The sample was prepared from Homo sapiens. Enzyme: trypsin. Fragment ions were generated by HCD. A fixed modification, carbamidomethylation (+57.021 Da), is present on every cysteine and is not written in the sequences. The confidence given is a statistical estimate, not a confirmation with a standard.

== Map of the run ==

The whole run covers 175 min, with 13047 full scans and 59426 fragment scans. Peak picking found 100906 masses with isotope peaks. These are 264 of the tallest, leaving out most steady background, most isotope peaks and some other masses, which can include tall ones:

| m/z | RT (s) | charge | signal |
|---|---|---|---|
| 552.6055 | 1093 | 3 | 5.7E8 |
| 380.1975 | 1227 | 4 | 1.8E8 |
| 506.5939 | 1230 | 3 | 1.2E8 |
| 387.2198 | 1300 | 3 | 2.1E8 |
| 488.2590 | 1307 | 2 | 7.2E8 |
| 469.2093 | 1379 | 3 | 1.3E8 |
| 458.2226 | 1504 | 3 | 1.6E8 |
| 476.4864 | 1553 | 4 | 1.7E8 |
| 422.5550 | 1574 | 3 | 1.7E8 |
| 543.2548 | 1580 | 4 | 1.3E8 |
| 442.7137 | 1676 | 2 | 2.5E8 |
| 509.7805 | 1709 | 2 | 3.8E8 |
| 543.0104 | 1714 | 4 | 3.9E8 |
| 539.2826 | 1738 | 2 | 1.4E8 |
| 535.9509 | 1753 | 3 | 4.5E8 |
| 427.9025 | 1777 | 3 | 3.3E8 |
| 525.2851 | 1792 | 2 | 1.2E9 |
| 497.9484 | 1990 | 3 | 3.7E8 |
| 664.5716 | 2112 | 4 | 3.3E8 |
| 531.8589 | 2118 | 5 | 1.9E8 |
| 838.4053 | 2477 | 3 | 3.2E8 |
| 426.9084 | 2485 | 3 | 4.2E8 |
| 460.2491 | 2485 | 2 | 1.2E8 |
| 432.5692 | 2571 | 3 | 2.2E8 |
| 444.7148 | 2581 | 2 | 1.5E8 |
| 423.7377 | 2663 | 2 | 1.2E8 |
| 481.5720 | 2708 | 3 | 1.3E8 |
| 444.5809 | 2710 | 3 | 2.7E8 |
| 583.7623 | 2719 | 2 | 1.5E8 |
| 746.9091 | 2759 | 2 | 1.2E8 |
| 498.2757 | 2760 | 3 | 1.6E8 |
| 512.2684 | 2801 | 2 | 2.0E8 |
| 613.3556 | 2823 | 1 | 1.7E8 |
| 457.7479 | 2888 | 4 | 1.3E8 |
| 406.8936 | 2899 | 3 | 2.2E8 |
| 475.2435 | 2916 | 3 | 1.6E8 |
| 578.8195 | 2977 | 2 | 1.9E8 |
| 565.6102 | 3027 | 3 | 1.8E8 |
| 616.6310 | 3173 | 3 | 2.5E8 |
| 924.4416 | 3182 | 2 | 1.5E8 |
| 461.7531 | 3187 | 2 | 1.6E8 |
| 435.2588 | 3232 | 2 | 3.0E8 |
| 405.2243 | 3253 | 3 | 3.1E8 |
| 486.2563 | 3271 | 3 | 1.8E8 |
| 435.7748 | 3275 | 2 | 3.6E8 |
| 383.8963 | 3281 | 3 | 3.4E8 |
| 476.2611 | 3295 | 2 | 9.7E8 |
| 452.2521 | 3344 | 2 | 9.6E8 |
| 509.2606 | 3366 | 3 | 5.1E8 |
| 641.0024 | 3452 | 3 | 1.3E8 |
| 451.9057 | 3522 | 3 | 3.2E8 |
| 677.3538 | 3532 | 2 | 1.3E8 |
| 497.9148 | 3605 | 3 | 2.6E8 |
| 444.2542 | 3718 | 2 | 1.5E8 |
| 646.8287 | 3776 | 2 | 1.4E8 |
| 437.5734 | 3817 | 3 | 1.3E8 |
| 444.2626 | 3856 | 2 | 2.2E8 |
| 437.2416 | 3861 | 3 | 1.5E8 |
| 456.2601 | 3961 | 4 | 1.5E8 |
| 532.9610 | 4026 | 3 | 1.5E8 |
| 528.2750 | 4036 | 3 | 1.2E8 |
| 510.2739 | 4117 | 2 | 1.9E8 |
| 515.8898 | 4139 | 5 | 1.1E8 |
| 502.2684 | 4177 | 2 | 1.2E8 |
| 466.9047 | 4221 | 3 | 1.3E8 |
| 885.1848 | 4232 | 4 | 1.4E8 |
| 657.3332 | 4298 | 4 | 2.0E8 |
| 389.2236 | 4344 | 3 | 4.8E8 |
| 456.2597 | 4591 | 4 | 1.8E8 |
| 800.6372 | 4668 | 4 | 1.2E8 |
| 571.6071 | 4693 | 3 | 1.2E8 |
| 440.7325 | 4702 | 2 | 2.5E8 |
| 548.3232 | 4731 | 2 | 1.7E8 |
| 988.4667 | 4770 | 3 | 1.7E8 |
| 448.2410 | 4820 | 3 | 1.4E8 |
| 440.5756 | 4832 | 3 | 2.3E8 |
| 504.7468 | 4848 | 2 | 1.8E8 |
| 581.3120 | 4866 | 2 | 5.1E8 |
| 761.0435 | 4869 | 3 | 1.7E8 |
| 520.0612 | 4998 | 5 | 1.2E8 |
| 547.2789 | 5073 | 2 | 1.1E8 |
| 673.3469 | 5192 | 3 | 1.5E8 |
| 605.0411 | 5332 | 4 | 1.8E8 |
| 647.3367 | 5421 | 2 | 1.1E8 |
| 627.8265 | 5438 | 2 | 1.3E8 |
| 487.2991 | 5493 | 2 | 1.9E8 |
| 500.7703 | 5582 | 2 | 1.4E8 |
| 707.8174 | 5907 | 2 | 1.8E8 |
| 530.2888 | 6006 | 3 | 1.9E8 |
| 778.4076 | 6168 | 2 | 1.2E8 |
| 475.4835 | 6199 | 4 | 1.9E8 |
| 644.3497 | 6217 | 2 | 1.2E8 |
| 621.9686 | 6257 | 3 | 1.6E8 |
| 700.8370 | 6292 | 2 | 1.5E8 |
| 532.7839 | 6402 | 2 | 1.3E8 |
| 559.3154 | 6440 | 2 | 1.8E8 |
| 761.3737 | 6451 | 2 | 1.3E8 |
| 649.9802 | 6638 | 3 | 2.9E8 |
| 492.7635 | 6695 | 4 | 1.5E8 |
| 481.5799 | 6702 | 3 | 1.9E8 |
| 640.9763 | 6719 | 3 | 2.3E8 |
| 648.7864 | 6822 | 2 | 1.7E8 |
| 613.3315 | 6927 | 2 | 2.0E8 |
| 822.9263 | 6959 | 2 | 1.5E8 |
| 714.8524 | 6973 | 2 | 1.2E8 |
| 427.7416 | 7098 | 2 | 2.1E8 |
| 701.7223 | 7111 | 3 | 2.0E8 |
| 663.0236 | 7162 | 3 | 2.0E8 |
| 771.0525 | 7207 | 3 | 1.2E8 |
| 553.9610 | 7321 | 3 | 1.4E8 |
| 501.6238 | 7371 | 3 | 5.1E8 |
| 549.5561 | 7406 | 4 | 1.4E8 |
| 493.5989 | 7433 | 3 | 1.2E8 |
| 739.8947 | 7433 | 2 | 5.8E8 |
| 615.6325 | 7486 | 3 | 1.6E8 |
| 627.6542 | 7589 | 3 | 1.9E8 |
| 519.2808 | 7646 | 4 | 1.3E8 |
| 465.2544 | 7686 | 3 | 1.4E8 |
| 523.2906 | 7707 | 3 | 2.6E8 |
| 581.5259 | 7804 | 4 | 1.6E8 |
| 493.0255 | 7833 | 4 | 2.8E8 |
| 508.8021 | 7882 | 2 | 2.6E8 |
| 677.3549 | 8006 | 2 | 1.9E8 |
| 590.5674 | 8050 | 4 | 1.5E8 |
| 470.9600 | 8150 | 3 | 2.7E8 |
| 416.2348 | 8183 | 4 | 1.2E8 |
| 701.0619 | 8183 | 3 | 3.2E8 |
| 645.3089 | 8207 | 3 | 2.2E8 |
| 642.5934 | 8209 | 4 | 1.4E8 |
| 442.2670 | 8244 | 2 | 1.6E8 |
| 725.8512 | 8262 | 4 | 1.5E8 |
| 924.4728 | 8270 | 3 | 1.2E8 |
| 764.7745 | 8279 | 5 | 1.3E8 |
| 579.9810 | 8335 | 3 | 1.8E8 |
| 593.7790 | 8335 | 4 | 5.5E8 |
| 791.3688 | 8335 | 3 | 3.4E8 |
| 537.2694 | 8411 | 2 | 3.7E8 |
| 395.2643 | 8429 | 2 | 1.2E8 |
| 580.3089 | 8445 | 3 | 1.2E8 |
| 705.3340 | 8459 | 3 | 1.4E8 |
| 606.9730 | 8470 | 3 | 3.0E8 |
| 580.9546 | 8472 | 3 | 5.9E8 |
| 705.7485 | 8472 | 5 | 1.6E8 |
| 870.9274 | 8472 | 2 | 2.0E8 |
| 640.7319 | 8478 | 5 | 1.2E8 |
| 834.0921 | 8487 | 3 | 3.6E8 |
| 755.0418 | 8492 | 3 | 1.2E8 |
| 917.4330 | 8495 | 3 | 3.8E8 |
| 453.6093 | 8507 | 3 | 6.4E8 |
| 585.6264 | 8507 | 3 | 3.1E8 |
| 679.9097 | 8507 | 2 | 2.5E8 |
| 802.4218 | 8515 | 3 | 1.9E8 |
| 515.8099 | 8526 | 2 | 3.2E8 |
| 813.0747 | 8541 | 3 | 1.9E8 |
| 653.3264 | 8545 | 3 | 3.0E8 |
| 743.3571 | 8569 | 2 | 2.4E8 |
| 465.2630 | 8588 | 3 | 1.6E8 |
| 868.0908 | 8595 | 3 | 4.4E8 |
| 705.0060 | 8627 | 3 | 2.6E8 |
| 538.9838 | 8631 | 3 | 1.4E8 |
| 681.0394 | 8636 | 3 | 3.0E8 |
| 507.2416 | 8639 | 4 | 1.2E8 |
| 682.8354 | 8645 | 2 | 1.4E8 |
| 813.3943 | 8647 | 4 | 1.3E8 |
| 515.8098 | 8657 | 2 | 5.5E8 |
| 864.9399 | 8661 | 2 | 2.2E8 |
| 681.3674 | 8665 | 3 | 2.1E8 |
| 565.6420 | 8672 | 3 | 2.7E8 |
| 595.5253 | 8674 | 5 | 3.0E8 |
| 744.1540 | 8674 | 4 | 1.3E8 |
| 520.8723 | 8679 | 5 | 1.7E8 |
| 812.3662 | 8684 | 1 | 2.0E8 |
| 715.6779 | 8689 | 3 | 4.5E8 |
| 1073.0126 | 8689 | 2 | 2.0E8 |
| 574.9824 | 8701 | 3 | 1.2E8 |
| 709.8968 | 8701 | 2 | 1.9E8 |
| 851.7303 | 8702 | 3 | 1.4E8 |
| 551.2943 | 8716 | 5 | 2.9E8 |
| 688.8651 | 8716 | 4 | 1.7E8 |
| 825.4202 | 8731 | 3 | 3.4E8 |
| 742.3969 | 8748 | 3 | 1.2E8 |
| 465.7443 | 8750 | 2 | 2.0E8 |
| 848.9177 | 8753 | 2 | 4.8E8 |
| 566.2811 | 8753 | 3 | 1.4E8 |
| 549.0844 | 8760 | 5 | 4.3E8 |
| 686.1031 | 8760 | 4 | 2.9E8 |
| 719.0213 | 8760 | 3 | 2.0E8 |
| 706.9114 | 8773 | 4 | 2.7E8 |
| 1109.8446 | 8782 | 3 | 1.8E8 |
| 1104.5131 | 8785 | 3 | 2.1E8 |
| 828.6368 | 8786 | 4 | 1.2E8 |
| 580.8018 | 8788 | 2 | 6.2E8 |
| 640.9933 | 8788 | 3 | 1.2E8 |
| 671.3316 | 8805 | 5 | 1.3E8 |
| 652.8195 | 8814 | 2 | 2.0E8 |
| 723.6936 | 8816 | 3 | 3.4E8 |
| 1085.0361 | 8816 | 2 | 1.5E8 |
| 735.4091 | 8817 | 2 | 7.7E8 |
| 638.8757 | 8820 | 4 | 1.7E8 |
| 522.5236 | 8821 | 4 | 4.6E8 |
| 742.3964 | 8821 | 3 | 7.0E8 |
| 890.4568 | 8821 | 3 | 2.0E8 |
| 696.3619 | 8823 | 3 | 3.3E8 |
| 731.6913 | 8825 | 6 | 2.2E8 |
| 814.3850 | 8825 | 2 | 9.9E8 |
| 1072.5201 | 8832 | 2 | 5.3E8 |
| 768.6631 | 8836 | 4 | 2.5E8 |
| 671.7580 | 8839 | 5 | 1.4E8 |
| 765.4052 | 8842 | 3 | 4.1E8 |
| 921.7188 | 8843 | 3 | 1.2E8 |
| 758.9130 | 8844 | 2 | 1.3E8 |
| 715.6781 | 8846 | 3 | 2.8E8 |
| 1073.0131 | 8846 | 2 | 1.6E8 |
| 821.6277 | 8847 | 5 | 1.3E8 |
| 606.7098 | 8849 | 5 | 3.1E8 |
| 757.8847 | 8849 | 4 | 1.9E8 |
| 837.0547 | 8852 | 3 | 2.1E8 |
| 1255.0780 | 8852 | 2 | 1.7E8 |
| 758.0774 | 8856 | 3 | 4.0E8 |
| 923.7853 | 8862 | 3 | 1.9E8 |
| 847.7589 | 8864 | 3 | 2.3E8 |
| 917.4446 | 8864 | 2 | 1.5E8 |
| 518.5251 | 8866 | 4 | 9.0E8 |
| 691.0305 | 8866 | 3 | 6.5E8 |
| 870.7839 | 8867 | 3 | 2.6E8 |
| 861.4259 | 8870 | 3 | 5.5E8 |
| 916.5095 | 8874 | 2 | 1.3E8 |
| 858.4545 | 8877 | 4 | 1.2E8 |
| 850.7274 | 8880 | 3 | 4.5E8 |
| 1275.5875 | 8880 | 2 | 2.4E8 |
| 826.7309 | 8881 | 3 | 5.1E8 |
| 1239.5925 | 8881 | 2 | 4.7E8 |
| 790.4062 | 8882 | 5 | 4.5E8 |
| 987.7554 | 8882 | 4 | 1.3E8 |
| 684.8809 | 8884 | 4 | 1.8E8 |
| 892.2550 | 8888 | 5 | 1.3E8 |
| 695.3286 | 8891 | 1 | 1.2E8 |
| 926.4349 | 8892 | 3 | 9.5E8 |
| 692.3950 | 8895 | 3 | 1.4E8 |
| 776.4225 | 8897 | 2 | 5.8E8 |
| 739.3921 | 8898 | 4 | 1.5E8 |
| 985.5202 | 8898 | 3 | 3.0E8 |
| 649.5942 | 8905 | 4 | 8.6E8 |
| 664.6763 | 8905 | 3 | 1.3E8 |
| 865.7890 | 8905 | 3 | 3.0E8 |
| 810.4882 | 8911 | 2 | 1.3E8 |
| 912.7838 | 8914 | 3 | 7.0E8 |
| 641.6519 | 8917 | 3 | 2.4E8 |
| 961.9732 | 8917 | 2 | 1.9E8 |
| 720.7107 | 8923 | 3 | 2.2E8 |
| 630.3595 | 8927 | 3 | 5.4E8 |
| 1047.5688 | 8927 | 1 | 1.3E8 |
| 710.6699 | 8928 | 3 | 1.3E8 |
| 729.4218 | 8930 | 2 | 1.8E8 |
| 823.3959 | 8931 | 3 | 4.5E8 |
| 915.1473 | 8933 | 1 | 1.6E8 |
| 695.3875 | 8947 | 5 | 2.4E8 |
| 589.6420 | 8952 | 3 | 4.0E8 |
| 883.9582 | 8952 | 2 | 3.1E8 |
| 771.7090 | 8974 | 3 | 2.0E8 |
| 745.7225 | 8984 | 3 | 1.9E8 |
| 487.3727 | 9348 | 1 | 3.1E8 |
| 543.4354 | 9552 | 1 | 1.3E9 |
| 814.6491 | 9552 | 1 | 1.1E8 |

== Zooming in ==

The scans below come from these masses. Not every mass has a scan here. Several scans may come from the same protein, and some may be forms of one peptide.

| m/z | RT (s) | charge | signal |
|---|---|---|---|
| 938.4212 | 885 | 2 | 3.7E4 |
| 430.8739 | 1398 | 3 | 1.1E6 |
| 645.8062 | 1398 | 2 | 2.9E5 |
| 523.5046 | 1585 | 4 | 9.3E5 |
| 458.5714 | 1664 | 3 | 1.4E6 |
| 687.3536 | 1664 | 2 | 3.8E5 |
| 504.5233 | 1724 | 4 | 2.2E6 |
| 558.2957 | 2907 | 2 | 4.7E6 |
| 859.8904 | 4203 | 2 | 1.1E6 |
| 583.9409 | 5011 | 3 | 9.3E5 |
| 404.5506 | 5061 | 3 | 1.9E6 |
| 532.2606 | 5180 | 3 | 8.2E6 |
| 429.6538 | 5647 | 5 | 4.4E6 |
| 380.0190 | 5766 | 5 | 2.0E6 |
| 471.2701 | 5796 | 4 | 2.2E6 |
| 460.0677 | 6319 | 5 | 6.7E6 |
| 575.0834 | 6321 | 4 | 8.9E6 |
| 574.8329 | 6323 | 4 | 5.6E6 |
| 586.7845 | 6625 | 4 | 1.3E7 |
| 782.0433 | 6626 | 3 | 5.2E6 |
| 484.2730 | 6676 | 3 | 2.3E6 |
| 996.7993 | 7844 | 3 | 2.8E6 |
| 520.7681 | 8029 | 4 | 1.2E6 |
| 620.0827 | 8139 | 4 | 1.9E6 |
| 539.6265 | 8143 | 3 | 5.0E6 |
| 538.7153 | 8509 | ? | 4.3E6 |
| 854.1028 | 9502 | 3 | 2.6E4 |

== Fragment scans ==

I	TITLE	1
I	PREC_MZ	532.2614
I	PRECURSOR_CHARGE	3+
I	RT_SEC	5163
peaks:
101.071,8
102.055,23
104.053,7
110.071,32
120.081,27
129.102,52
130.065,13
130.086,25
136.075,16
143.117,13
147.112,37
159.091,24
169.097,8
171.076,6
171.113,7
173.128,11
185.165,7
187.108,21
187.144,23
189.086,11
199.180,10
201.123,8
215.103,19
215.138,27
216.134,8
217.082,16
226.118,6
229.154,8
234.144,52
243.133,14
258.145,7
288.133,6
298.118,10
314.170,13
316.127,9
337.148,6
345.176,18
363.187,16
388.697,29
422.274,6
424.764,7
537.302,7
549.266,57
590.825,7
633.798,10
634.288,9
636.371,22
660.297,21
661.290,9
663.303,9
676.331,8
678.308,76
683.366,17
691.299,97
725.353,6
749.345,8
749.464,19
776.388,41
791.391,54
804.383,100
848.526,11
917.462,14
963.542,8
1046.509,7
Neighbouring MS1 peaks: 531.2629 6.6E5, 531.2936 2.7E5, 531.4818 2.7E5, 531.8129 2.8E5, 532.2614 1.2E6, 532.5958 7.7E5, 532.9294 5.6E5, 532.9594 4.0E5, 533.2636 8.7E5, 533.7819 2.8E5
Candidate sequences:
#1 SERSSSGLLEWESK | 99%
Peak annotations:
m/z 102.055: immonium E
m/z 129.102: y1-H2O
m/z 130.086: y1-NH3
m/z 143.117: GL-CO internal
m/z 147.112: y1
m/z 159.091: immonium W
m/z 171.113: GL internal
m/z 189.086: a2
m/z 215.138: LE-CO internal
m/z 216.134: y2-H2O
m/z 217.082: b2
m/z 234.144: y2
m/z 243.133: LE internal
m/z 258.145: SGL internal
m/z 288.133: EW-CO internal
m/z 298.118: EW-H2O internal
m/z 316.127: EW internal
m/z 337.148: b7-H2O 2+
m/z 345.176: y3-H2O
m/z 363.187: y3
m/z 549.266: y4
m/z 660.297: y5-H2O
m/z 663.303: a7
m/z 678.308: y5
m/z 691.299: b7
m/z 776.388: a8
m/z 791.391: y6
m/z 804.383: b8
m/z 917.462: b9
m/z 1046.509: b10

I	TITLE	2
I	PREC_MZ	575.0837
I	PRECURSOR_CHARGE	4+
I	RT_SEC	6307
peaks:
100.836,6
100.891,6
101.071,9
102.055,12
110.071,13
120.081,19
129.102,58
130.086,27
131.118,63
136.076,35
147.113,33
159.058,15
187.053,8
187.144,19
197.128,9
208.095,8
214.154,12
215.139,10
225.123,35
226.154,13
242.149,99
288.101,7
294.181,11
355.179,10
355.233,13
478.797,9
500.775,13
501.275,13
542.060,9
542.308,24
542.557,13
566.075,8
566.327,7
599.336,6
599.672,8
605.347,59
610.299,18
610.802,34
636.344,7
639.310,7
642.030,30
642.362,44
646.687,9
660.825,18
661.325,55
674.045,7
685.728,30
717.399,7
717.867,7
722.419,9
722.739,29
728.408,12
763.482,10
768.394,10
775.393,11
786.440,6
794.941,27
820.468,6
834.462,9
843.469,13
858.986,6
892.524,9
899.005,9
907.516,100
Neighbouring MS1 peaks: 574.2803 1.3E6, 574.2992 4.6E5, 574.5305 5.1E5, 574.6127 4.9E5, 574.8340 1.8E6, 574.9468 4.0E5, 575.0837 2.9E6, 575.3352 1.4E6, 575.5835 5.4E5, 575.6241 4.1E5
Candidate sequences:
#1 LQLQPKPRSGAVEETFRIVK at M+1 | 99%
Peak annotations:
m/z 101.071: immonium Q
m/z 102.055: immonium E
m/z 120.081: immonium F
m/z 129.102: y1-H2O
m/z 130.086: y1-NH3
m/z 147.113: y1
m/z 214.154: a2
m/z 225.123: b2-NH3
m/z 226.154: PK internal
m/z 242.149: b2
m/z 355.233: b3
m/z 605.347: y16 3+
m/z 646.687: b17 3+
m/z 685.728: y18 3+
m/z 728.408: y19 3+
m/z 763.482: y6
m/z 794.941: y14 2+
m/z 858.986: y15 2+
m/z 892.524: y7
m/z 899.005: y16-NH3 2+
m/z 907.516: y16 2+

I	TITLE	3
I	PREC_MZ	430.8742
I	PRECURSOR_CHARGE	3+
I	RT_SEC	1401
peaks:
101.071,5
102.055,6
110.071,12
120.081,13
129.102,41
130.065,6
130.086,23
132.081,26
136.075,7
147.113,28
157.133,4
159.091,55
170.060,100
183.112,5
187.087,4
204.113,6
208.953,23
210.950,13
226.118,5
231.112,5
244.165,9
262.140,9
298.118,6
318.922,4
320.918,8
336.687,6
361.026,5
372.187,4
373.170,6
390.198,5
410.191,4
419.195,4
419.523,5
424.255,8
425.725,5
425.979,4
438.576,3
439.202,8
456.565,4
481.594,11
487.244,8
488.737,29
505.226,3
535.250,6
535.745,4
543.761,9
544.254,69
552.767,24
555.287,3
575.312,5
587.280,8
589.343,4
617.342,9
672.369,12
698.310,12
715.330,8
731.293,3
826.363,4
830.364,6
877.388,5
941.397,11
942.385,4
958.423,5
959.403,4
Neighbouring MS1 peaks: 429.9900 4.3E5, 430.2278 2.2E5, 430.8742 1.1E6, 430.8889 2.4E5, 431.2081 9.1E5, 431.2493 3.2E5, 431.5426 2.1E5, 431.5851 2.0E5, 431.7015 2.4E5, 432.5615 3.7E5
Candidate sequences:
#1 WQVSREDQDK | 99%
Peak annotations:
m/z 101.071: immonium Q
m/z 102.055: immonium E
m/z 129.102: y1-H2O
m/z 130.086: y1-NH3
m/z 147.113: y1
m/z 159.091: immonium W
m/z 187.087: y3-NH3 2+
m/z 262.140: y2
m/z 298.118: b2-NH3
m/z 372.187: y3-H2O
m/z 373.170: y3-NH3
m/z 390.198: y3
m/z 439.202: y7 2+
m/z 488.737: y8 2+
m/z 505.226: y4
m/z 543.761: y9-H2O 2+
m/z 544.254: y9-NH3 2+
m/z 552.767: y9 2+

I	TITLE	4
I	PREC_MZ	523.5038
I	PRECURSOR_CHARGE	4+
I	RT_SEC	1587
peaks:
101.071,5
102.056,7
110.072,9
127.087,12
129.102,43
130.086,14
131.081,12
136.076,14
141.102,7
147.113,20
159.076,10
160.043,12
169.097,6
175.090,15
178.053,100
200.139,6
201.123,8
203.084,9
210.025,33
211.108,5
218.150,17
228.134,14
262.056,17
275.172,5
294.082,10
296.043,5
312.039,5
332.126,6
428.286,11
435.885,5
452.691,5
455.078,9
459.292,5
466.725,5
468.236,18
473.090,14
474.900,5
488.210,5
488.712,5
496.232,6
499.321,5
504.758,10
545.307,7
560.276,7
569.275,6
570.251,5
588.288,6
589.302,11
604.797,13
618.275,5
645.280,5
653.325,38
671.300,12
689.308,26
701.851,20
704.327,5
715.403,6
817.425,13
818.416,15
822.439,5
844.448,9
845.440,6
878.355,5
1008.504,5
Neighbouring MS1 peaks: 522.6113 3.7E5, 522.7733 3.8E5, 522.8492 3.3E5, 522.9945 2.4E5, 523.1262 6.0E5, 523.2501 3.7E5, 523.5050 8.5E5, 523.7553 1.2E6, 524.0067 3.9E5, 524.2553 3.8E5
Candidate sequences:
#1 ASGDKETPPAEGEGHEAPIAK | 99%
Peak annotations:
m/z 102.056: immonium E
m/z 110.072: immonium H
m/z 129.102: y1-H2O
m/z 130.086: y1-NH3
m/z 131.081: a2
m/z 147.113: y1
m/z 159.076: b2
m/z 200.139: y2-H2O
m/z 201.123: y2-NH3
m/z 218.150: y2
m/z 428.286: y4
m/z 435.885: y13 3+
m/z 468.236: y14 3+
m/z 499.321: y5
m/z 504.758: y10 2+
m/z 560.276: y11-H2O 2+
m/z 569.275: y11 2+
m/z 570.251: b6-H2O
m/z 604.797: y12 2+
m/z 653.325: y13 2+
m/z 671.300: b7-H2O
m/z 689.308: b7
m/z 701.851: y14 2+
m/z 822.439: y8
m/z 1008.504: y10

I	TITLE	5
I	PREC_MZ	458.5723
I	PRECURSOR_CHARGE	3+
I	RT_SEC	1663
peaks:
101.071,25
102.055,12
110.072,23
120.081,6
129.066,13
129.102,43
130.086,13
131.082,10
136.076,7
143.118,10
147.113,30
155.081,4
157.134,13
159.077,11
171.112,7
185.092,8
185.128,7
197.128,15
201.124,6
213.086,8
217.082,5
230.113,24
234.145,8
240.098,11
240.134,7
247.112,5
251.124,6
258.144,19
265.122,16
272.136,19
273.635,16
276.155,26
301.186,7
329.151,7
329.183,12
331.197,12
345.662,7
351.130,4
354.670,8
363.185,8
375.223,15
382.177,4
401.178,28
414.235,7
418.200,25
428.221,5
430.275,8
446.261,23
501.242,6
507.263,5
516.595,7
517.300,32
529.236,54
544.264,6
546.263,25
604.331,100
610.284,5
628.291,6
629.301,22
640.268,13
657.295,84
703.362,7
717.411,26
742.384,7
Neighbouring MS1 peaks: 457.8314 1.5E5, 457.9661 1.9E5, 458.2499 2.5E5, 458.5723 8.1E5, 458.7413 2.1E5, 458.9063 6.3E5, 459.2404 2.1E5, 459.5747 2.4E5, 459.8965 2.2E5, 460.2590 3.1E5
Candidate sequences:
#1 RDEQQISAAVEK | 99%
Peak annotations:
m/z 101.071: immonium Q
m/z 102.055: immonium E
m/z 129.102: y1-H2O
m/z 130.086: y1-NH3
m/z 131.082: SA-CO internal
m/z 143.118: AV-CO internal
m/z 147.113: y1
m/z 159.077: SA internal
m/z 171.112: AV internal
m/z 201.124: IS internal
m/z 230.113: SAA internal
m/z 258.144: y2-H2O
m/z 265.122: b4 2+
m/z 272.136: b2
m/z 276.155: y2
m/z 329.151: b5 2+
m/z 329.183: QIS internal
m/z 375.223: y3
m/z 401.178: b3
m/z 414.235: y8-H2O 2+
m/z 446.261: y4
m/z 501.242: a4
m/z 517.300: y5
m/z 529.236: b4
m/z 604.331: y6
m/z 629.301: a5
m/z 640.268: b5-NH3
m/z 657.295: b5
m/z 717.411: y7

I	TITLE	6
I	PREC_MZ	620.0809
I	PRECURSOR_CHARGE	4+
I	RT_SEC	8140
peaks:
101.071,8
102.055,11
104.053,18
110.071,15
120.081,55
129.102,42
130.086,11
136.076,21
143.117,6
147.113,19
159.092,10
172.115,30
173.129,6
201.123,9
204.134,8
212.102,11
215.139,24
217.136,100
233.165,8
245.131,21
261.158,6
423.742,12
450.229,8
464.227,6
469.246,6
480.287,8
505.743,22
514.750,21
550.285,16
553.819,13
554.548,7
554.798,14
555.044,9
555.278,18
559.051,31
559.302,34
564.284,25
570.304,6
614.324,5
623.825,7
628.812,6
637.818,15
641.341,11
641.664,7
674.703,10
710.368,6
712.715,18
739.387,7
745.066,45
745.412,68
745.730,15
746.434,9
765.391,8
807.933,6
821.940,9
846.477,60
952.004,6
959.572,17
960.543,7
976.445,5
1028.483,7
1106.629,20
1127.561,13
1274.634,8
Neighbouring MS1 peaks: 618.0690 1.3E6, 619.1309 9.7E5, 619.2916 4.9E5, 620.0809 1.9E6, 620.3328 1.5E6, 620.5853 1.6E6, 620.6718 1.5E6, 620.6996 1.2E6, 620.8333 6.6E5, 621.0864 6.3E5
Candidate sequences:
#1 MLPNTGRLAGCTVFITGASRGIGK | 90%
Peak annotations:
m/z 104.053: immonium M
m/z 120.081: immonium F
m/z 129.102: y1-H2O
m/z 130.086: y1-NH3
m/z 147.113: y1
m/z 173.129: TV-CO internal
m/z 201.123: TV internal
m/z 204.134: y2
m/z 212.102: PN internal
m/z 215.139: IT internal
m/z 217.136: a2
m/z 233.165: FI-CO internal
m/z 245.131: b2
m/z 261.158: FI internal
m/z 423.742: y9 2+
m/z 469.246: b9-NH3 2+
m/z 480.287: y10 2+
m/z 553.819: y11 2+
m/z 559.051: y22 4+
m/z 559.302: y22 4+ iso1
m/z 674.703: y20 3+
m/z 712.715: y21 3+
m/z 745.066: y22 3+
m/z 846.477: y9
m/z 1106.629: y11

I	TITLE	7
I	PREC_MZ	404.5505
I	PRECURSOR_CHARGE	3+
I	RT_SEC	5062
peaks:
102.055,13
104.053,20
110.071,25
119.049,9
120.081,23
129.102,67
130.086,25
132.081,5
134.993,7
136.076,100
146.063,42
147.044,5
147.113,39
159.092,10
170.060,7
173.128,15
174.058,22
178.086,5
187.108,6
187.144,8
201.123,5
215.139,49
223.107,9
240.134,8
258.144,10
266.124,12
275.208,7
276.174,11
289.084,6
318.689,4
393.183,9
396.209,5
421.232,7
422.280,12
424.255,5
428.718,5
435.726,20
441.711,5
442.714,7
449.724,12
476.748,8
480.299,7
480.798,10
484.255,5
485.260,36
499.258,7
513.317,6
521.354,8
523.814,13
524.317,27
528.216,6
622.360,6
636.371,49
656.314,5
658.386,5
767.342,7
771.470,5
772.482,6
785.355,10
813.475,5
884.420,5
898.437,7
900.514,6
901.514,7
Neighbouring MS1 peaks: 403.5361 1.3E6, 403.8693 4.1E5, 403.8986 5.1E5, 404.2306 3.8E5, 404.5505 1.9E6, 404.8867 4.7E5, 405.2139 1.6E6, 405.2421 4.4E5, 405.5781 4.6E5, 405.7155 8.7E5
Candidate sequences:
#1 AGHFDKEIVPV | 99%
Peak annotations:
m/z 102.055: immonium E
m/z 110.071: immonium H
m/z 120.081: immonium F
m/z 215.139: y2
m/z 266.124: b3
m/z 393.183: b7 2+
m/z 449.724: b8 2+
m/z 499.258: b9 2+
m/z 528.216: b5
m/z 656.314: b6
m/z 767.342: b7-H2O
m/z 785.355: b7
m/z 898.437: b8

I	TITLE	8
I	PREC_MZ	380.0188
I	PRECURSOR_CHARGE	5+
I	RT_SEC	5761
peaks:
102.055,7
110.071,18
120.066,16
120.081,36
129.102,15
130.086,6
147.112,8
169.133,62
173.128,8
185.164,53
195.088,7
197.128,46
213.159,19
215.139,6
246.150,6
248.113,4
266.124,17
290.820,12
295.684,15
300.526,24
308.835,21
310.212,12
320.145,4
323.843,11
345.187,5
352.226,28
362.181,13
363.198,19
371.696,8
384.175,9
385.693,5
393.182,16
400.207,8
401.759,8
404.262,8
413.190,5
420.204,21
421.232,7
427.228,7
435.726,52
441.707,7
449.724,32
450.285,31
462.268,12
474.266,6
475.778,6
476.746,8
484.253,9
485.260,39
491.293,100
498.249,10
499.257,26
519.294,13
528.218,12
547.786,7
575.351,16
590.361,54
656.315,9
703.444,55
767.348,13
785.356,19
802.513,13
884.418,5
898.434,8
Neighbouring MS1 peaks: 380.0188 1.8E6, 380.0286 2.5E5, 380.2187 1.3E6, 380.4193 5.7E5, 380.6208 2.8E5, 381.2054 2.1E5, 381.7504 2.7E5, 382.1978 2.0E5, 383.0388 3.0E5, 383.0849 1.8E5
Against scan 7, the neutral mass is about 684.43 Da heavier. Recurring here: that scan's b3, b5, b6, b7, b7 2+, b8, b8 2+ and b9 2+.
Candidate sequences:
#1 AGHFDKEIVPVLVSTRK | 99%
Peak annotations:
m/z 102.055: immonium E
m/z 110.071: immonium H
m/z 120.081: immonium F
m/z 129.102: y1-H2O
m/z 130.086: y1-NH3
m/z 147.112: y1
m/z 169.133: VP-CO internal
m/z 185.164: IV-CO internal
m/z 195.088: GH internal
m/z 197.128: VP internal
m/z 213.159: IV internal
m/z 246.150: y4 2+
m/z 248.113: b3-H2O
m/z 266.124: b3
m/z 295.684: y5 2+
m/z 300.526: y8 3+
m/z 310.212: IVP internal
m/z 320.145: b6-NH3 2+
m/z 345.187: STR internal
m/z 352.226: y6 2+
m/z 384.175: b7-H2O 2+
m/z 393.182: b7 2+
m/z 401.759: y7 2+
m/z 404.262: y3
m/z 413.190: b4
m/z 449.724: b8 2+
m/z 450.285: y8 2+
m/z 474.266: y4-NH3
m/z 491.293: y4
m/z 499.257: b9 2+
m/z 528.218: b5
m/z 547.786: b10 2+
m/z 590.361: y5
m/z 656.315: b6
m/z 703.444: y6
m/z 767.348: b7-H2O
m/z 785.356: b7
m/z 802.513: y7
m/z 898.434: b8

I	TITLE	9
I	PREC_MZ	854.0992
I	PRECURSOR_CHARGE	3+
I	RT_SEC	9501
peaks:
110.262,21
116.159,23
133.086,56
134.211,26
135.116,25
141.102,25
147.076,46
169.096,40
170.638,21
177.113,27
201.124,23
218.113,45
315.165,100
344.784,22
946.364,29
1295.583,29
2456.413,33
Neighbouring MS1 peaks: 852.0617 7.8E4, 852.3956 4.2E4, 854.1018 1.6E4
Candidate sequences: no reliable match

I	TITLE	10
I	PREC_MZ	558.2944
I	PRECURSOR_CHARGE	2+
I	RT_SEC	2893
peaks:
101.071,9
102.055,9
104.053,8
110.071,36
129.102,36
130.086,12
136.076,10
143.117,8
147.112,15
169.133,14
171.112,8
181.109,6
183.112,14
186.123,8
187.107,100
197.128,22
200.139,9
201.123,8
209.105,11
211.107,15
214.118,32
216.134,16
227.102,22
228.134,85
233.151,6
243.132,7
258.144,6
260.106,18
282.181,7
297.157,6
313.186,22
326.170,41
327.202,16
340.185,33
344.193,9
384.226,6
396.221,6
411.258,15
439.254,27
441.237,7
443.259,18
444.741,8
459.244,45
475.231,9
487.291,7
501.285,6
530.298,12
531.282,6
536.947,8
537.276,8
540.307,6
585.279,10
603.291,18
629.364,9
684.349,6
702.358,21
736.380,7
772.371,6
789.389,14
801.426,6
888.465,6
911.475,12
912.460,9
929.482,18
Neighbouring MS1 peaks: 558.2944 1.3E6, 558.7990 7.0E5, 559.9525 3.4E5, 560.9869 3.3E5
Candidate sequences:
#1 LNVCVSKQPA | 99%
Peak annotations:
m/z 101.071: immonium Q
m/z 187.107: y2
m/z 200.139: a2
m/z 211.107: b2-NH3
m/z 228.134: b2
m/z 297.157: y3-H2O
m/z 327.202: b3
m/z 344.193: SKQ internal
m/z 443.259: y4
m/z 444.741: y8 2+
m/z 475.231: CVSK internal
m/z 530.298: y5
m/z 629.364: y6
m/z 772.371: y7-NH3
m/z 789.389: y7
m/z 801.426: b7
m/z 888.465: y8
m/z 911.475: b8-H2O
m/z 912.460: b8-NH3
m/z 929.482: b8

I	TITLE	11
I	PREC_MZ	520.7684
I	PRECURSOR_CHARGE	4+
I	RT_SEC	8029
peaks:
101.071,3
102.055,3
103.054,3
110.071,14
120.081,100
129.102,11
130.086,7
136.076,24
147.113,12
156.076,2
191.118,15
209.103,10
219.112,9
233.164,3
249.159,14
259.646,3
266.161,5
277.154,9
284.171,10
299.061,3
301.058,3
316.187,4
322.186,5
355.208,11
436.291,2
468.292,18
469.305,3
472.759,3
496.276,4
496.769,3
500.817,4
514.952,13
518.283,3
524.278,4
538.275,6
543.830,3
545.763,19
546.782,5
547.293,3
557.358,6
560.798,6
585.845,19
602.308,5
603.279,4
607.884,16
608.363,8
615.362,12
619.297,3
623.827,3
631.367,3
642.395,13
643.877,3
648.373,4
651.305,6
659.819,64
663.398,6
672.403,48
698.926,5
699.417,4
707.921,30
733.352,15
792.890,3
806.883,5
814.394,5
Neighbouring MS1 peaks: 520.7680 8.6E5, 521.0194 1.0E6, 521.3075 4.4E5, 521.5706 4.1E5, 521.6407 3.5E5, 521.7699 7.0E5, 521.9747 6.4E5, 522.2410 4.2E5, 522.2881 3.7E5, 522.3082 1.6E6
Candidate sequences:
#1 LDFRRQQMQDFFLAHK | 99%
Peak annotations:
m/z 101.071: immonium Q
m/z 110.071: immonium H
m/z 120.081: immonium F
m/z 129.102: y1-H2O
m/z 130.086: y1-NH3
m/z 147.113: y1
m/z 209.103: AH internal
m/z 266.161: y2-H2O
m/z 284.171: y2
m/z 322.186: LAH internal
m/z 355.208: y3
m/z 468.292: y4
m/z 472.759: b7 2+
m/z 538.275: b8 2+
m/z 602.308: b9 2+
m/z 615.362: y5
m/z 651.305: b10-NH3 2+
m/z 659.819: b10 2+
m/z 733.352: b11 2+
m/z 806.883: b12 2+

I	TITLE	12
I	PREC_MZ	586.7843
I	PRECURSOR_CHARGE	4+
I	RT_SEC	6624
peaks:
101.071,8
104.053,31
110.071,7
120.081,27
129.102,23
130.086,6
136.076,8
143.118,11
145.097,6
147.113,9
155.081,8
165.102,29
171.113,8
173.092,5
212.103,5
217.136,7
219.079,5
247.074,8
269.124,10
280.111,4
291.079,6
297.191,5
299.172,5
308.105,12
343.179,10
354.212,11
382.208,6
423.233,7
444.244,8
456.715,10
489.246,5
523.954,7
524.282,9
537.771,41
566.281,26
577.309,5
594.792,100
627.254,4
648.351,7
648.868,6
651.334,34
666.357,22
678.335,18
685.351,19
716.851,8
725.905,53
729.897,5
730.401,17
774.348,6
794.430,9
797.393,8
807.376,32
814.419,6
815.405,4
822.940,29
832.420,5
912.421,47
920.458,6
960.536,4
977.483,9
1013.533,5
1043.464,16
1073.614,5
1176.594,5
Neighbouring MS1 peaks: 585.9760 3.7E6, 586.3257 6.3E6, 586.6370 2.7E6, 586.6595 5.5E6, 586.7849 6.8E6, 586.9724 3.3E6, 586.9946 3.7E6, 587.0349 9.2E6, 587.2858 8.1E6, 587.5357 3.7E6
Candidate sequences:
#1 TAIHTAAMDMLGGPGIESQCRK | 99%
Peak annotations:
m/z 101.071: immonium Q
m/z 104.053: immonium M
m/z 110.071: immonium H
m/z 129.102: y1-H2O
m/z 130.086: y1-NH3
m/z 143.118: LG-CO internal
m/z 145.097: a2
m/z 147.113: y1
m/z 155.081: b2-H2O
m/z 171.113: LG internal
m/z 173.092: b2
m/z 212.103: GGP internal
m/z 219.079: MD-CO internal
m/z 247.074: MD internal
m/z 269.124: GGPG internal
m/z 423.233: b4
m/z 456.715: b9 2+
m/z 489.246: y8 2+
m/z 524.282: b5
m/z 537.771: y9 2+
m/z 566.281: y10 2+
m/z 577.309: b6-H2O
m/z 594.792: y11 2+
m/z 648.351: b7-H2O
m/z 651.334: y12 2+
m/z 666.357: b7
m/z 678.335: y5
m/z 716.851: y13 2+
m/z 797.393: b8
m/z 807.376: y6
m/z 912.421: b9
m/z 920.458: y7
m/z 977.483: y8
m/z 1043.464: b10

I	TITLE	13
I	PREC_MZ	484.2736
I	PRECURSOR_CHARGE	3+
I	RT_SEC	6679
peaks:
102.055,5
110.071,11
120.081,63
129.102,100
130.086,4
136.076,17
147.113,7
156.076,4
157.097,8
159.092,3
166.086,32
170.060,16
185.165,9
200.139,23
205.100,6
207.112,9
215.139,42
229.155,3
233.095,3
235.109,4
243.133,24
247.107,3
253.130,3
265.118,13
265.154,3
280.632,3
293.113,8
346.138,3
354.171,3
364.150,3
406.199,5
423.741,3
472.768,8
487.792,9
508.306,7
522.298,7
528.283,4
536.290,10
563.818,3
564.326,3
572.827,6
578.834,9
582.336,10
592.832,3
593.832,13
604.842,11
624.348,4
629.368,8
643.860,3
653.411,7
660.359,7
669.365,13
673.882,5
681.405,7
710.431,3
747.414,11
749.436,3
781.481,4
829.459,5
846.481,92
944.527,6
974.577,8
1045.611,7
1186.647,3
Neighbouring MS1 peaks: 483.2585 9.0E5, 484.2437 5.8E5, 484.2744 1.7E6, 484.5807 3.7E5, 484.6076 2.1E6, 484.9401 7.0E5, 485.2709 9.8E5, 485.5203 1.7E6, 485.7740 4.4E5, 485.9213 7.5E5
Candidate sequences:
#1 IEYAKPTRLNVF | 99%
Peak annotations:
m/z 102.055: immonium E
m/z 120.081: immonium F
m/z 136.076: immonium Y
m/z 166.086: y1
m/z 200.139: AK internal
m/z 207.112: YA-CO internal
m/z 215.139: a2
m/z 235.109: YA internal
m/z 243.133: b2
m/z 265.118: EY-CO internal
m/z 265.154: y2
m/z 293.113: EY internal
m/z 346.138: EYA-H2O internal
m/z 364.150: EYA internal
m/z 406.199: b3
m/z 423.741: y7 2+
m/z 487.792: y8 2+
m/z 582.336: PTRLN internal
m/z 593.832: b10 2+
m/z 604.842: y10 2+
m/z 660.359: y11-H2O 2+
m/z 669.365: y11 2+
m/z 681.405: PTRLNV internal
m/z 749.436: y6
m/z 829.459: y7-NH3
m/z 846.481: y7
m/z 974.577: y8
m/z 1045.611: y9
m/z 1186.647: b10

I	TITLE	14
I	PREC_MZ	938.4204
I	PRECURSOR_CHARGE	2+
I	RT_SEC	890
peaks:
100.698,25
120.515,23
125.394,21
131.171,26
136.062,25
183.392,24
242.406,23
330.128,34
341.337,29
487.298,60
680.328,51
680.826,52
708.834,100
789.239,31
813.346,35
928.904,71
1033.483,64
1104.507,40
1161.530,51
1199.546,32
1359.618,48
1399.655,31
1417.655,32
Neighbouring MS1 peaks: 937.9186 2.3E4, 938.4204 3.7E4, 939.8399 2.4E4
Candidate sequences:
#1 EAEEGPTGASESQDSPRK at M+1 | 90%
Peak annotations:
m/z 330.128: b3
m/z 487.298: y4
m/z 680.328: y13 2+
m/z 680.826: y13 2+ iso1
m/z 708.834: y14 2+
m/z 928.904: precursor-H2O 2+
m/z 1033.483: y9
m/z 1104.507: y10
m/z 1161.530: y11
m/z 1359.618: y13
m/z 1399.655: y14-NH3

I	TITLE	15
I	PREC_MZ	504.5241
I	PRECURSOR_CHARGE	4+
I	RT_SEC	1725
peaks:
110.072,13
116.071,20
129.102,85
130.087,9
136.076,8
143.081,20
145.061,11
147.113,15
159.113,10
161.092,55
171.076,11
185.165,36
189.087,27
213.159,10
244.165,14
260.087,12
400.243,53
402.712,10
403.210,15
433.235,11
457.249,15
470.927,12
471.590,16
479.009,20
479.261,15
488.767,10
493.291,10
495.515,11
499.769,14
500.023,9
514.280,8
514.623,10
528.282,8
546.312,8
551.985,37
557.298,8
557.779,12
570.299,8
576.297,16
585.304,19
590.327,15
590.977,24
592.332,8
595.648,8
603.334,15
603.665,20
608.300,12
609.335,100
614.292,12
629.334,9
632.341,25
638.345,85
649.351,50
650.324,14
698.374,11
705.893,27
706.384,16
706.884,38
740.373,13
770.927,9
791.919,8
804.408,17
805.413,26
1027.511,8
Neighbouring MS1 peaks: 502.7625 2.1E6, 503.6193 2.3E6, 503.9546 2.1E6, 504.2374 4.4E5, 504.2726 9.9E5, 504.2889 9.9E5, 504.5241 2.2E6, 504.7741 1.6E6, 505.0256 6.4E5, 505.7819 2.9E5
Candidate sequences:
#1 TSGDLKPRSASDAGIRGTPK at M+1 | 99%
Peak annotations:
m/z 129.102: y1-H2O
m/z 130.087: y1-NH3
m/z 145.061: SG internal
m/z 147.113: y1
m/z 161.092: a2
m/z 171.076: b2-H2O
m/z 189.087: b2
m/z 244.165: y2
m/z 260.087: SGD internal
m/z 400.243: y8 2+
m/z 471.590: y14 3+
m/z 479.009: y19 4+
m/z 479.261: y19 4+ iso1
m/z 499.769: precursor-H2O 4+
m/z 500.023: precursor-H2O 4+ iso1
m/z 528.282: y11-NH3 2+
m/z 551.985: y16 3+
m/z 557.298: b17 3+
m/z 590.327: y17 3+
m/z 590.977: b18 3+
m/z 608.300: b12 2+
m/z 609.335: y18 3+
m/z 614.292: PRSASD internal
m/z 638.345: y19 3+
m/z 649.351: y13-H2O 2+
m/z 698.374: y14-NH3 2+
m/z 706.884: y14 2+
m/z 770.927: y15 2+

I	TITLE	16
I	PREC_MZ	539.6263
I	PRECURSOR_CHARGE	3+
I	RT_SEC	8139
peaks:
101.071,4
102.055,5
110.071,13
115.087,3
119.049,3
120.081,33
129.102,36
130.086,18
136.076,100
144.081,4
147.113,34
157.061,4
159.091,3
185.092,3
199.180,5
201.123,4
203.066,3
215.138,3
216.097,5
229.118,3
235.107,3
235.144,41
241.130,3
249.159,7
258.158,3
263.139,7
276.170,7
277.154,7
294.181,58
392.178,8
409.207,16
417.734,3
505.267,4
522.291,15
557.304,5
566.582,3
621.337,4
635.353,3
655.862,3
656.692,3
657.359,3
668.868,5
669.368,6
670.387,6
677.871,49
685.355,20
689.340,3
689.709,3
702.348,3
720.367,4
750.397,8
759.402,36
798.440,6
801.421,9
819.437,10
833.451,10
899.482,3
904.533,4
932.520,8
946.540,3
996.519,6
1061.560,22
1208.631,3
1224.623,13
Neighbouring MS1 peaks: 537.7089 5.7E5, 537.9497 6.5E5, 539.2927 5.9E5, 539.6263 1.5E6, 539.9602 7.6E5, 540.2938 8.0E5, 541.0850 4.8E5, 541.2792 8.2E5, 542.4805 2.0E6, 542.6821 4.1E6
Candidate sequences:
#1 VYTRTPTLYLDFK | 99%
Peak annotations:
m/z 120.081: immonium F
m/z 129.102: y1-H2O
m/z 130.086: y1-NH3
m/z 136.076: immonium Y
m/z 147.113: y1
m/z 201.123: LD-CO internal
m/z 215.138: TL internal
m/z 229.118: LD internal
m/z 235.144: a2
m/z 258.158: TR internal
m/z 263.139: b2
m/z 276.170: y2-H2O
m/z 277.154: y2-NH3
m/z 294.181: y2
m/z 392.178: y3-NH3
m/z 409.207: y3
m/z 505.267: y4-NH3
m/z 522.291: y4
m/z 621.337: b5
m/z 668.868: y11-H2O 2+
m/z 669.368: y11-H2O 2+ iso1
m/z 677.871: y11 2+
m/z 685.355: y5
m/z 750.397: y12-H2O 2+
m/z 759.402: y12 2+
m/z 798.440: y6
m/z 801.421: b7-H2O
m/z 819.437: b7
m/z 899.482: y7
m/z 932.520: b8

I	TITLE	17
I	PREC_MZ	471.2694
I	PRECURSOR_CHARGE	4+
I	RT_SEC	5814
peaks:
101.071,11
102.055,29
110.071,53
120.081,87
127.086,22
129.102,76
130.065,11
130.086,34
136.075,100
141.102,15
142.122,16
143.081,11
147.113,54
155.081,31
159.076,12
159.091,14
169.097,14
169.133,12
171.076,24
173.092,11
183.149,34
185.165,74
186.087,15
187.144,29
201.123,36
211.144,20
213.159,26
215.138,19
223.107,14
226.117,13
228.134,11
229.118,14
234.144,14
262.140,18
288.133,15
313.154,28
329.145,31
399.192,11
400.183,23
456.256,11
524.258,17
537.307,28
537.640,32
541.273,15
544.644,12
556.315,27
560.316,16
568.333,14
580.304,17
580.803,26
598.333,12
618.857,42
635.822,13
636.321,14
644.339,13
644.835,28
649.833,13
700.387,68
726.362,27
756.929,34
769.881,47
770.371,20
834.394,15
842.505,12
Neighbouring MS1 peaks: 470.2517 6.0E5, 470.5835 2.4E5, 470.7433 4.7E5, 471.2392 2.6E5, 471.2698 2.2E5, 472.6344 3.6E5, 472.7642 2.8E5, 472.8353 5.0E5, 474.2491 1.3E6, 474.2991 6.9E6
Candidate sequences: not identified

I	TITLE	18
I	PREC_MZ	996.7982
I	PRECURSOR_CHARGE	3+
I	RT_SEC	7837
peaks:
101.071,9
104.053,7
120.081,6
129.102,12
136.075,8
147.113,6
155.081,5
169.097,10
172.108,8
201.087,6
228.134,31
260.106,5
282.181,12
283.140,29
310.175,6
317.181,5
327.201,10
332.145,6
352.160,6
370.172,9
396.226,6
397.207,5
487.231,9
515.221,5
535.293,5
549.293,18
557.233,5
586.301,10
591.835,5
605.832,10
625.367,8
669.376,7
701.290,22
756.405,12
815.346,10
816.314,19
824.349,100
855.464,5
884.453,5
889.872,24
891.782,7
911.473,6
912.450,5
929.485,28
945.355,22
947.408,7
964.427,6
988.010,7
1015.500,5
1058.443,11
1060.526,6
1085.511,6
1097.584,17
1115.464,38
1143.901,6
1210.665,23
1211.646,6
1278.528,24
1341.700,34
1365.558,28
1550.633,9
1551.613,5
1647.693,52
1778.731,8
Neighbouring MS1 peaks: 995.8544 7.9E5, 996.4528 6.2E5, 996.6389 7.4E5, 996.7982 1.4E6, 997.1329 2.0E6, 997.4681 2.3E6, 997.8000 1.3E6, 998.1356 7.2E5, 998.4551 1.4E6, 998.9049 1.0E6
Relative to scan 10, the neutral mass is about 1872.80 Da heavier. Recurring here: that scan's b2, b3 and b8.
Candidate sequences:
#1 LNVCVSKQPAIMPGQSYGLEDGSCSYK | 99%
Peak annotations:
m/z 101.071: immonium Q
m/z 104.053: immonium M
m/z 129.102: y1-H2O
m/z 136.075: immonium Y
m/z 147.113: y1
m/z 155.081: PG internal
m/z 169.097: PA internal
m/z 228.134: b2
m/z 260.106: VC internal
m/z 282.181: PAI internal
m/z 283.140: PGQ internal
m/z 310.175: y2
m/z 327.201: b3
m/z 370.172: PGQS internal
m/z 397.207: y3
m/z 487.231: b4
m/z 549.293: b10 2+
m/z 557.233: y4
m/z 586.301: b5
m/z 605.832: b11 2+
m/z 701.290: y6
m/z 815.346: y15-H2O 2+
m/z 816.314: y7
m/z 824.349: y15 2+
m/z 889.872: y16 2+
m/z 911.473: b8-H2O
m/z 912.450: b8-NH3
m/z 929.485: b8
m/z 945.355: y8
m/z 1058.443: y9
m/z 1097.584: b10
m/z 1115.464: y10
m/z 1210.665: b11
m/z 1278.528: y11
m/z 1341.700: b12
m/z 1365.558: y12
m/z 1550.633: y14
m/z 1647.693: y15
m/z 1778.731: y16

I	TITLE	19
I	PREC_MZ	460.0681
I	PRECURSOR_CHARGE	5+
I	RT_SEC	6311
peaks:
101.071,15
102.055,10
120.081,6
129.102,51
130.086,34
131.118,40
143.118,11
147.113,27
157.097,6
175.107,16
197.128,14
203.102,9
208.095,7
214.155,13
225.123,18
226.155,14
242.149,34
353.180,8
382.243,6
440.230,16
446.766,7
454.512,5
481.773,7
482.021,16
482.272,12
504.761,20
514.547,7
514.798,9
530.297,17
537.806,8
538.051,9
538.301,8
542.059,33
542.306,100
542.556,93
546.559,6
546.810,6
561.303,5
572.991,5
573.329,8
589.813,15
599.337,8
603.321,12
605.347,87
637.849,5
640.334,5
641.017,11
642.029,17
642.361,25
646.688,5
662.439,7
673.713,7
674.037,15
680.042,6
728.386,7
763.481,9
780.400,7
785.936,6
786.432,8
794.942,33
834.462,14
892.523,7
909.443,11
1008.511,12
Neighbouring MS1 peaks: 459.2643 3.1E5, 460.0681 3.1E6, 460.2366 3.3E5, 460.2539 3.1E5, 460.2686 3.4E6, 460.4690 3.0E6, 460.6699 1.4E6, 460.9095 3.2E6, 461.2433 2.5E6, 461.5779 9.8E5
Candidate sequences:
#1 LQLQPKPRSGAVEETFRIVK | 90%
Peak annotations:
m/z 101.071: immonium Q
m/z 102.055: immonium E
m/z 120.081: immonium F
m/z 129.102: y1-H2O
m/z 130.086: y1-NH3
m/z 147.113: y1
m/z 214.155: a2
m/z 225.123: b2-NH3
m/z 242.149: b2
m/z 382.243: y6 2+
m/z 446.766: y7 2+
m/z 530.297: y14 3+
m/z 572.991: y15 3+
m/z 573.329: y15 3+ iso1
m/z 605.347: y16 3+
m/z 646.688: b17 3+
m/z 662.439: y5
m/z 763.481: y6
m/z 785.936: y14-H2O 2+
m/z 786.432: y14-NH3 2+
m/z 794.942: y14 2+
m/z 892.523: y7

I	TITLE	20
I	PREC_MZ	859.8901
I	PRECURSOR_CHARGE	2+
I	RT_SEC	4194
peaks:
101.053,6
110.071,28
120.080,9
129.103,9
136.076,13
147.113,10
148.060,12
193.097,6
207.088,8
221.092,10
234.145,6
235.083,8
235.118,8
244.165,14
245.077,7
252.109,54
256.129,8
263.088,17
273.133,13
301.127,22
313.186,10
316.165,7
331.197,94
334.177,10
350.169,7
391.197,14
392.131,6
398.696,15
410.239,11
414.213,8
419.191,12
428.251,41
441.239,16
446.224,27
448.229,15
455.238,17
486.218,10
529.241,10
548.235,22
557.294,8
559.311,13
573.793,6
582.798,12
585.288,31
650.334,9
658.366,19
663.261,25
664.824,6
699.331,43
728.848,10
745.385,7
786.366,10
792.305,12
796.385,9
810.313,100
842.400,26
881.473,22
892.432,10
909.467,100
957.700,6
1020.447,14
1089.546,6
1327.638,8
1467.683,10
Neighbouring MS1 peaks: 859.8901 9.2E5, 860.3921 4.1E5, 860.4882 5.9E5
Candidate sequences: no peptide assigned

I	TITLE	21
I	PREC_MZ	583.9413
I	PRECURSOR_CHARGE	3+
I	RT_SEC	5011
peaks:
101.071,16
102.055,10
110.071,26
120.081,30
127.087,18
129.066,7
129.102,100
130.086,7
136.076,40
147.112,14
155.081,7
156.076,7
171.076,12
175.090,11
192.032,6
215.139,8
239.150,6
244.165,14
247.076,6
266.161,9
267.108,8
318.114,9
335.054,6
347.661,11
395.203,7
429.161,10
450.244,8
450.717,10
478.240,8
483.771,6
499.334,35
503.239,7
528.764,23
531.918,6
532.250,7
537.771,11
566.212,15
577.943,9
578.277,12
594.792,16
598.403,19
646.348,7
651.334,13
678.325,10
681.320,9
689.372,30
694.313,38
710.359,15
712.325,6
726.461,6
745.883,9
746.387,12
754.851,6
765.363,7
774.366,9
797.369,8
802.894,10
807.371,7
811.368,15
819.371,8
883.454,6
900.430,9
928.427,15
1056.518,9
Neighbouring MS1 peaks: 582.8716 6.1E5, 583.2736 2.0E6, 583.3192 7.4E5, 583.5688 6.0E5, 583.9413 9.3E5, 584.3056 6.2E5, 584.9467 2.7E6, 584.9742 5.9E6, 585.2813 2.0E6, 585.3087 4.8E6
Relative to scan 12, the neutral mass is about 594.31 Da lighter. The peaks in common include scan 12's y1, y6, y9 2+, y11 2+ and y12 2+. Moved by the same mass: scan 12's b9 to 318.114 (b3 here).
Candidate sequences:
#1 AMDMLGGPGIESQCRK | 99%
Peak annotations:
m/z 101.071: immonium Q
m/z 102.055: immonium E
m/z 129.102: y1-H2O
m/z 130.086: y1-NH3
m/z 147.112: y1
m/z 175.090: a2
m/z 318.114: b3
m/z 478.240: y13 3+
m/z 528.764: y9-H2O 2+
m/z 537.771: y9 2+
m/z 594.792: y11 2+
m/z 651.334: y12 2+
m/z 765.363: y14-H2O 2+
m/z 774.366: y14 2+
m/z 807.371: y6
m/z 1056.518: y9-H2O

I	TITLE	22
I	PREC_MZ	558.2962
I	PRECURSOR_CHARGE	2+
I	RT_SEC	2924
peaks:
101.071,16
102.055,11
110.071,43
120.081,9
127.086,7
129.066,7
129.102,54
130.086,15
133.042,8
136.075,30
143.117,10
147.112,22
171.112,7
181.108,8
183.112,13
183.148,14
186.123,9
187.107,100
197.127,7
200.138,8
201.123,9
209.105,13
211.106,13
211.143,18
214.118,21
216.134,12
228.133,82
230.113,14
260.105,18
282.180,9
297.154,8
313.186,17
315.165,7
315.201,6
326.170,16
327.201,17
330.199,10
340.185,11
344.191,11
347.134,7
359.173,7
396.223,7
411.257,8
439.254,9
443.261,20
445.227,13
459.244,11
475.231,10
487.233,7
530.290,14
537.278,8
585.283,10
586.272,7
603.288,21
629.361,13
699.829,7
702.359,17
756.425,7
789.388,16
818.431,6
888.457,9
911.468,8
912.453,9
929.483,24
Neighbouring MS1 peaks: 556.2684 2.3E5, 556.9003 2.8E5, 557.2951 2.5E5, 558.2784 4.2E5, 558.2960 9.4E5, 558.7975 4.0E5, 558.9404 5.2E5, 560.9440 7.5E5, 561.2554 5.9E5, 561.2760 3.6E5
The same precursor as scan 10. Shared peaks include scan 10's b3, b8, y2, y4, y5, y6, y7 and y8.
Candidate sequences:
#1 LNVCVSKQPA | 99%
Peak annotations:
m/z 101.071: immonium Q
m/z 133.042: immonium C(cam)
m/z 187.107: y2
m/z 200.138: a2
m/z 211.106: b2-NH3
m/z 228.133: b2
m/z 297.154: y3-H2O
m/z 315.165: y3
m/z 315.201: VSK internal
m/z 327.201: b3
m/z 344.191: SKQ internal
m/z 359.173: VCV internal
m/z 443.261: y4
m/z 475.231: CVSK internal
m/z 487.233: b4
m/z 530.290: y5
m/z 629.361: y6
m/z 789.388: y7
m/z 888.457: y8
m/z 911.468: b8-H2O
m/z 912.453: b8-NH3
m/z 929.483: b8

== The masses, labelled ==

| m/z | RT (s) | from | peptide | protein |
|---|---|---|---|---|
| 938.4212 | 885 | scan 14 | EAEEGPTGASESQDSPRK at M+1 | SH3PXD2A |
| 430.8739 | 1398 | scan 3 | WQVSREDQDK | ACAT2 |
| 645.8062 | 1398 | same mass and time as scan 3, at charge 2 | WQVSREDQDK | ACAT2 |
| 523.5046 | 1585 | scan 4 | ASGDKETPPAEGEGHEAPIAK | SH3PXD2A |
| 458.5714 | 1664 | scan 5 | RDEQQISAAVEK | HSDL2 |
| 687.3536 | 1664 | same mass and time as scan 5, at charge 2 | RDEQQISAAVEK | HSDL2 |
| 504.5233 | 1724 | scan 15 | TSGDLKPRSASDAGIRGTPK at M+1 | SH3PXD2A |
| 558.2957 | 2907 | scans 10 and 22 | LNVCVSKQPA | HNRNPL |
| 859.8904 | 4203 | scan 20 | unknown | - |
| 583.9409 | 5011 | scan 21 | AMDMLGGPGIESQCRK | HSDL2 |
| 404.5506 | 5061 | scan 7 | AGHFDKEIVPV | ACAT2 |
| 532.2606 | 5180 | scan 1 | SERSSSGLLEWESK | HNRNPL |
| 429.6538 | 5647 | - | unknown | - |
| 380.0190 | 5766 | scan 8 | AGHFDKEIVPVLVSTRK | ACAT2 |
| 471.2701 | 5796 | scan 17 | unknown | - |
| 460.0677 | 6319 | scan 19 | LQLQPKPRSGAVEETFRIVK | HSDL2 |
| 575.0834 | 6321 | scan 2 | LQLQPKPRSGAVEETFRIVK at M+1 | HSDL2 |
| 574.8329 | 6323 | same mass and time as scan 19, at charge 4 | LQLQPKPRSGAVEETFRIVK | HSDL2 |
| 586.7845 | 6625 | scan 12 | TAIHTAAMDMLGGPGIESQCRK | HSDL2 |
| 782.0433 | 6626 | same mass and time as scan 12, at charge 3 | TAIHTAAMDMLGGPGIESQCRK | HSDL2 |
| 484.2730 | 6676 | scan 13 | IEYAKPTRLNVF | HNRNPL |
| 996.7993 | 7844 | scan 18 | LNVCVSKQPAIMPGQSYGLEDGSCSYK | HNRNPL |
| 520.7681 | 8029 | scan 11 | LDFRRQQMQDFFLAHK | SRRT |
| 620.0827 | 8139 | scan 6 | MLPNTGRLAGCTVFITGASRGIGK | HSDL2 |
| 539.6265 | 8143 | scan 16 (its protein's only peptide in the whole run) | VYTRTPTLYLDFK | PIR (rests on one peptide) |
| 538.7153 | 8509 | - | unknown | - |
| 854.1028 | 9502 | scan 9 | unknown | - |

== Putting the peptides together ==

- Scans 1, 10, 13, 18 and 22: 4 peptides of Heterogeneous nuclear ribonucleoprotein L (HNRNPL, P14866). These scans cover residues 265-276, 449-475 and 539-552 of its 589 residues.
- Scans 2, 5, 6, 12, 19 and 21: 5 peptides of Hydroxysteroid dehydrogenase-like protein 2 (HSDL2, Q6YN16). These scans cover residues 1-24, 76-87, 199-220 and 299-318 of its 418 residues.
- Scans 3, 7 and 8: 3 peptides of Acetyl-CoA acetyltransferase, cytosolic (ACAT2, Q9BWD1). These scans cover residues 171-180 and 195-211 of its 397 residues.
- Scans 4, 14 and 15: 3 peptides of SH3 and PX domain-containing protein 2A (SH3PXD2A, Q5TCZ1). These scans cover residues 355-375, 533-550 and 714-733 of its 1133 residues.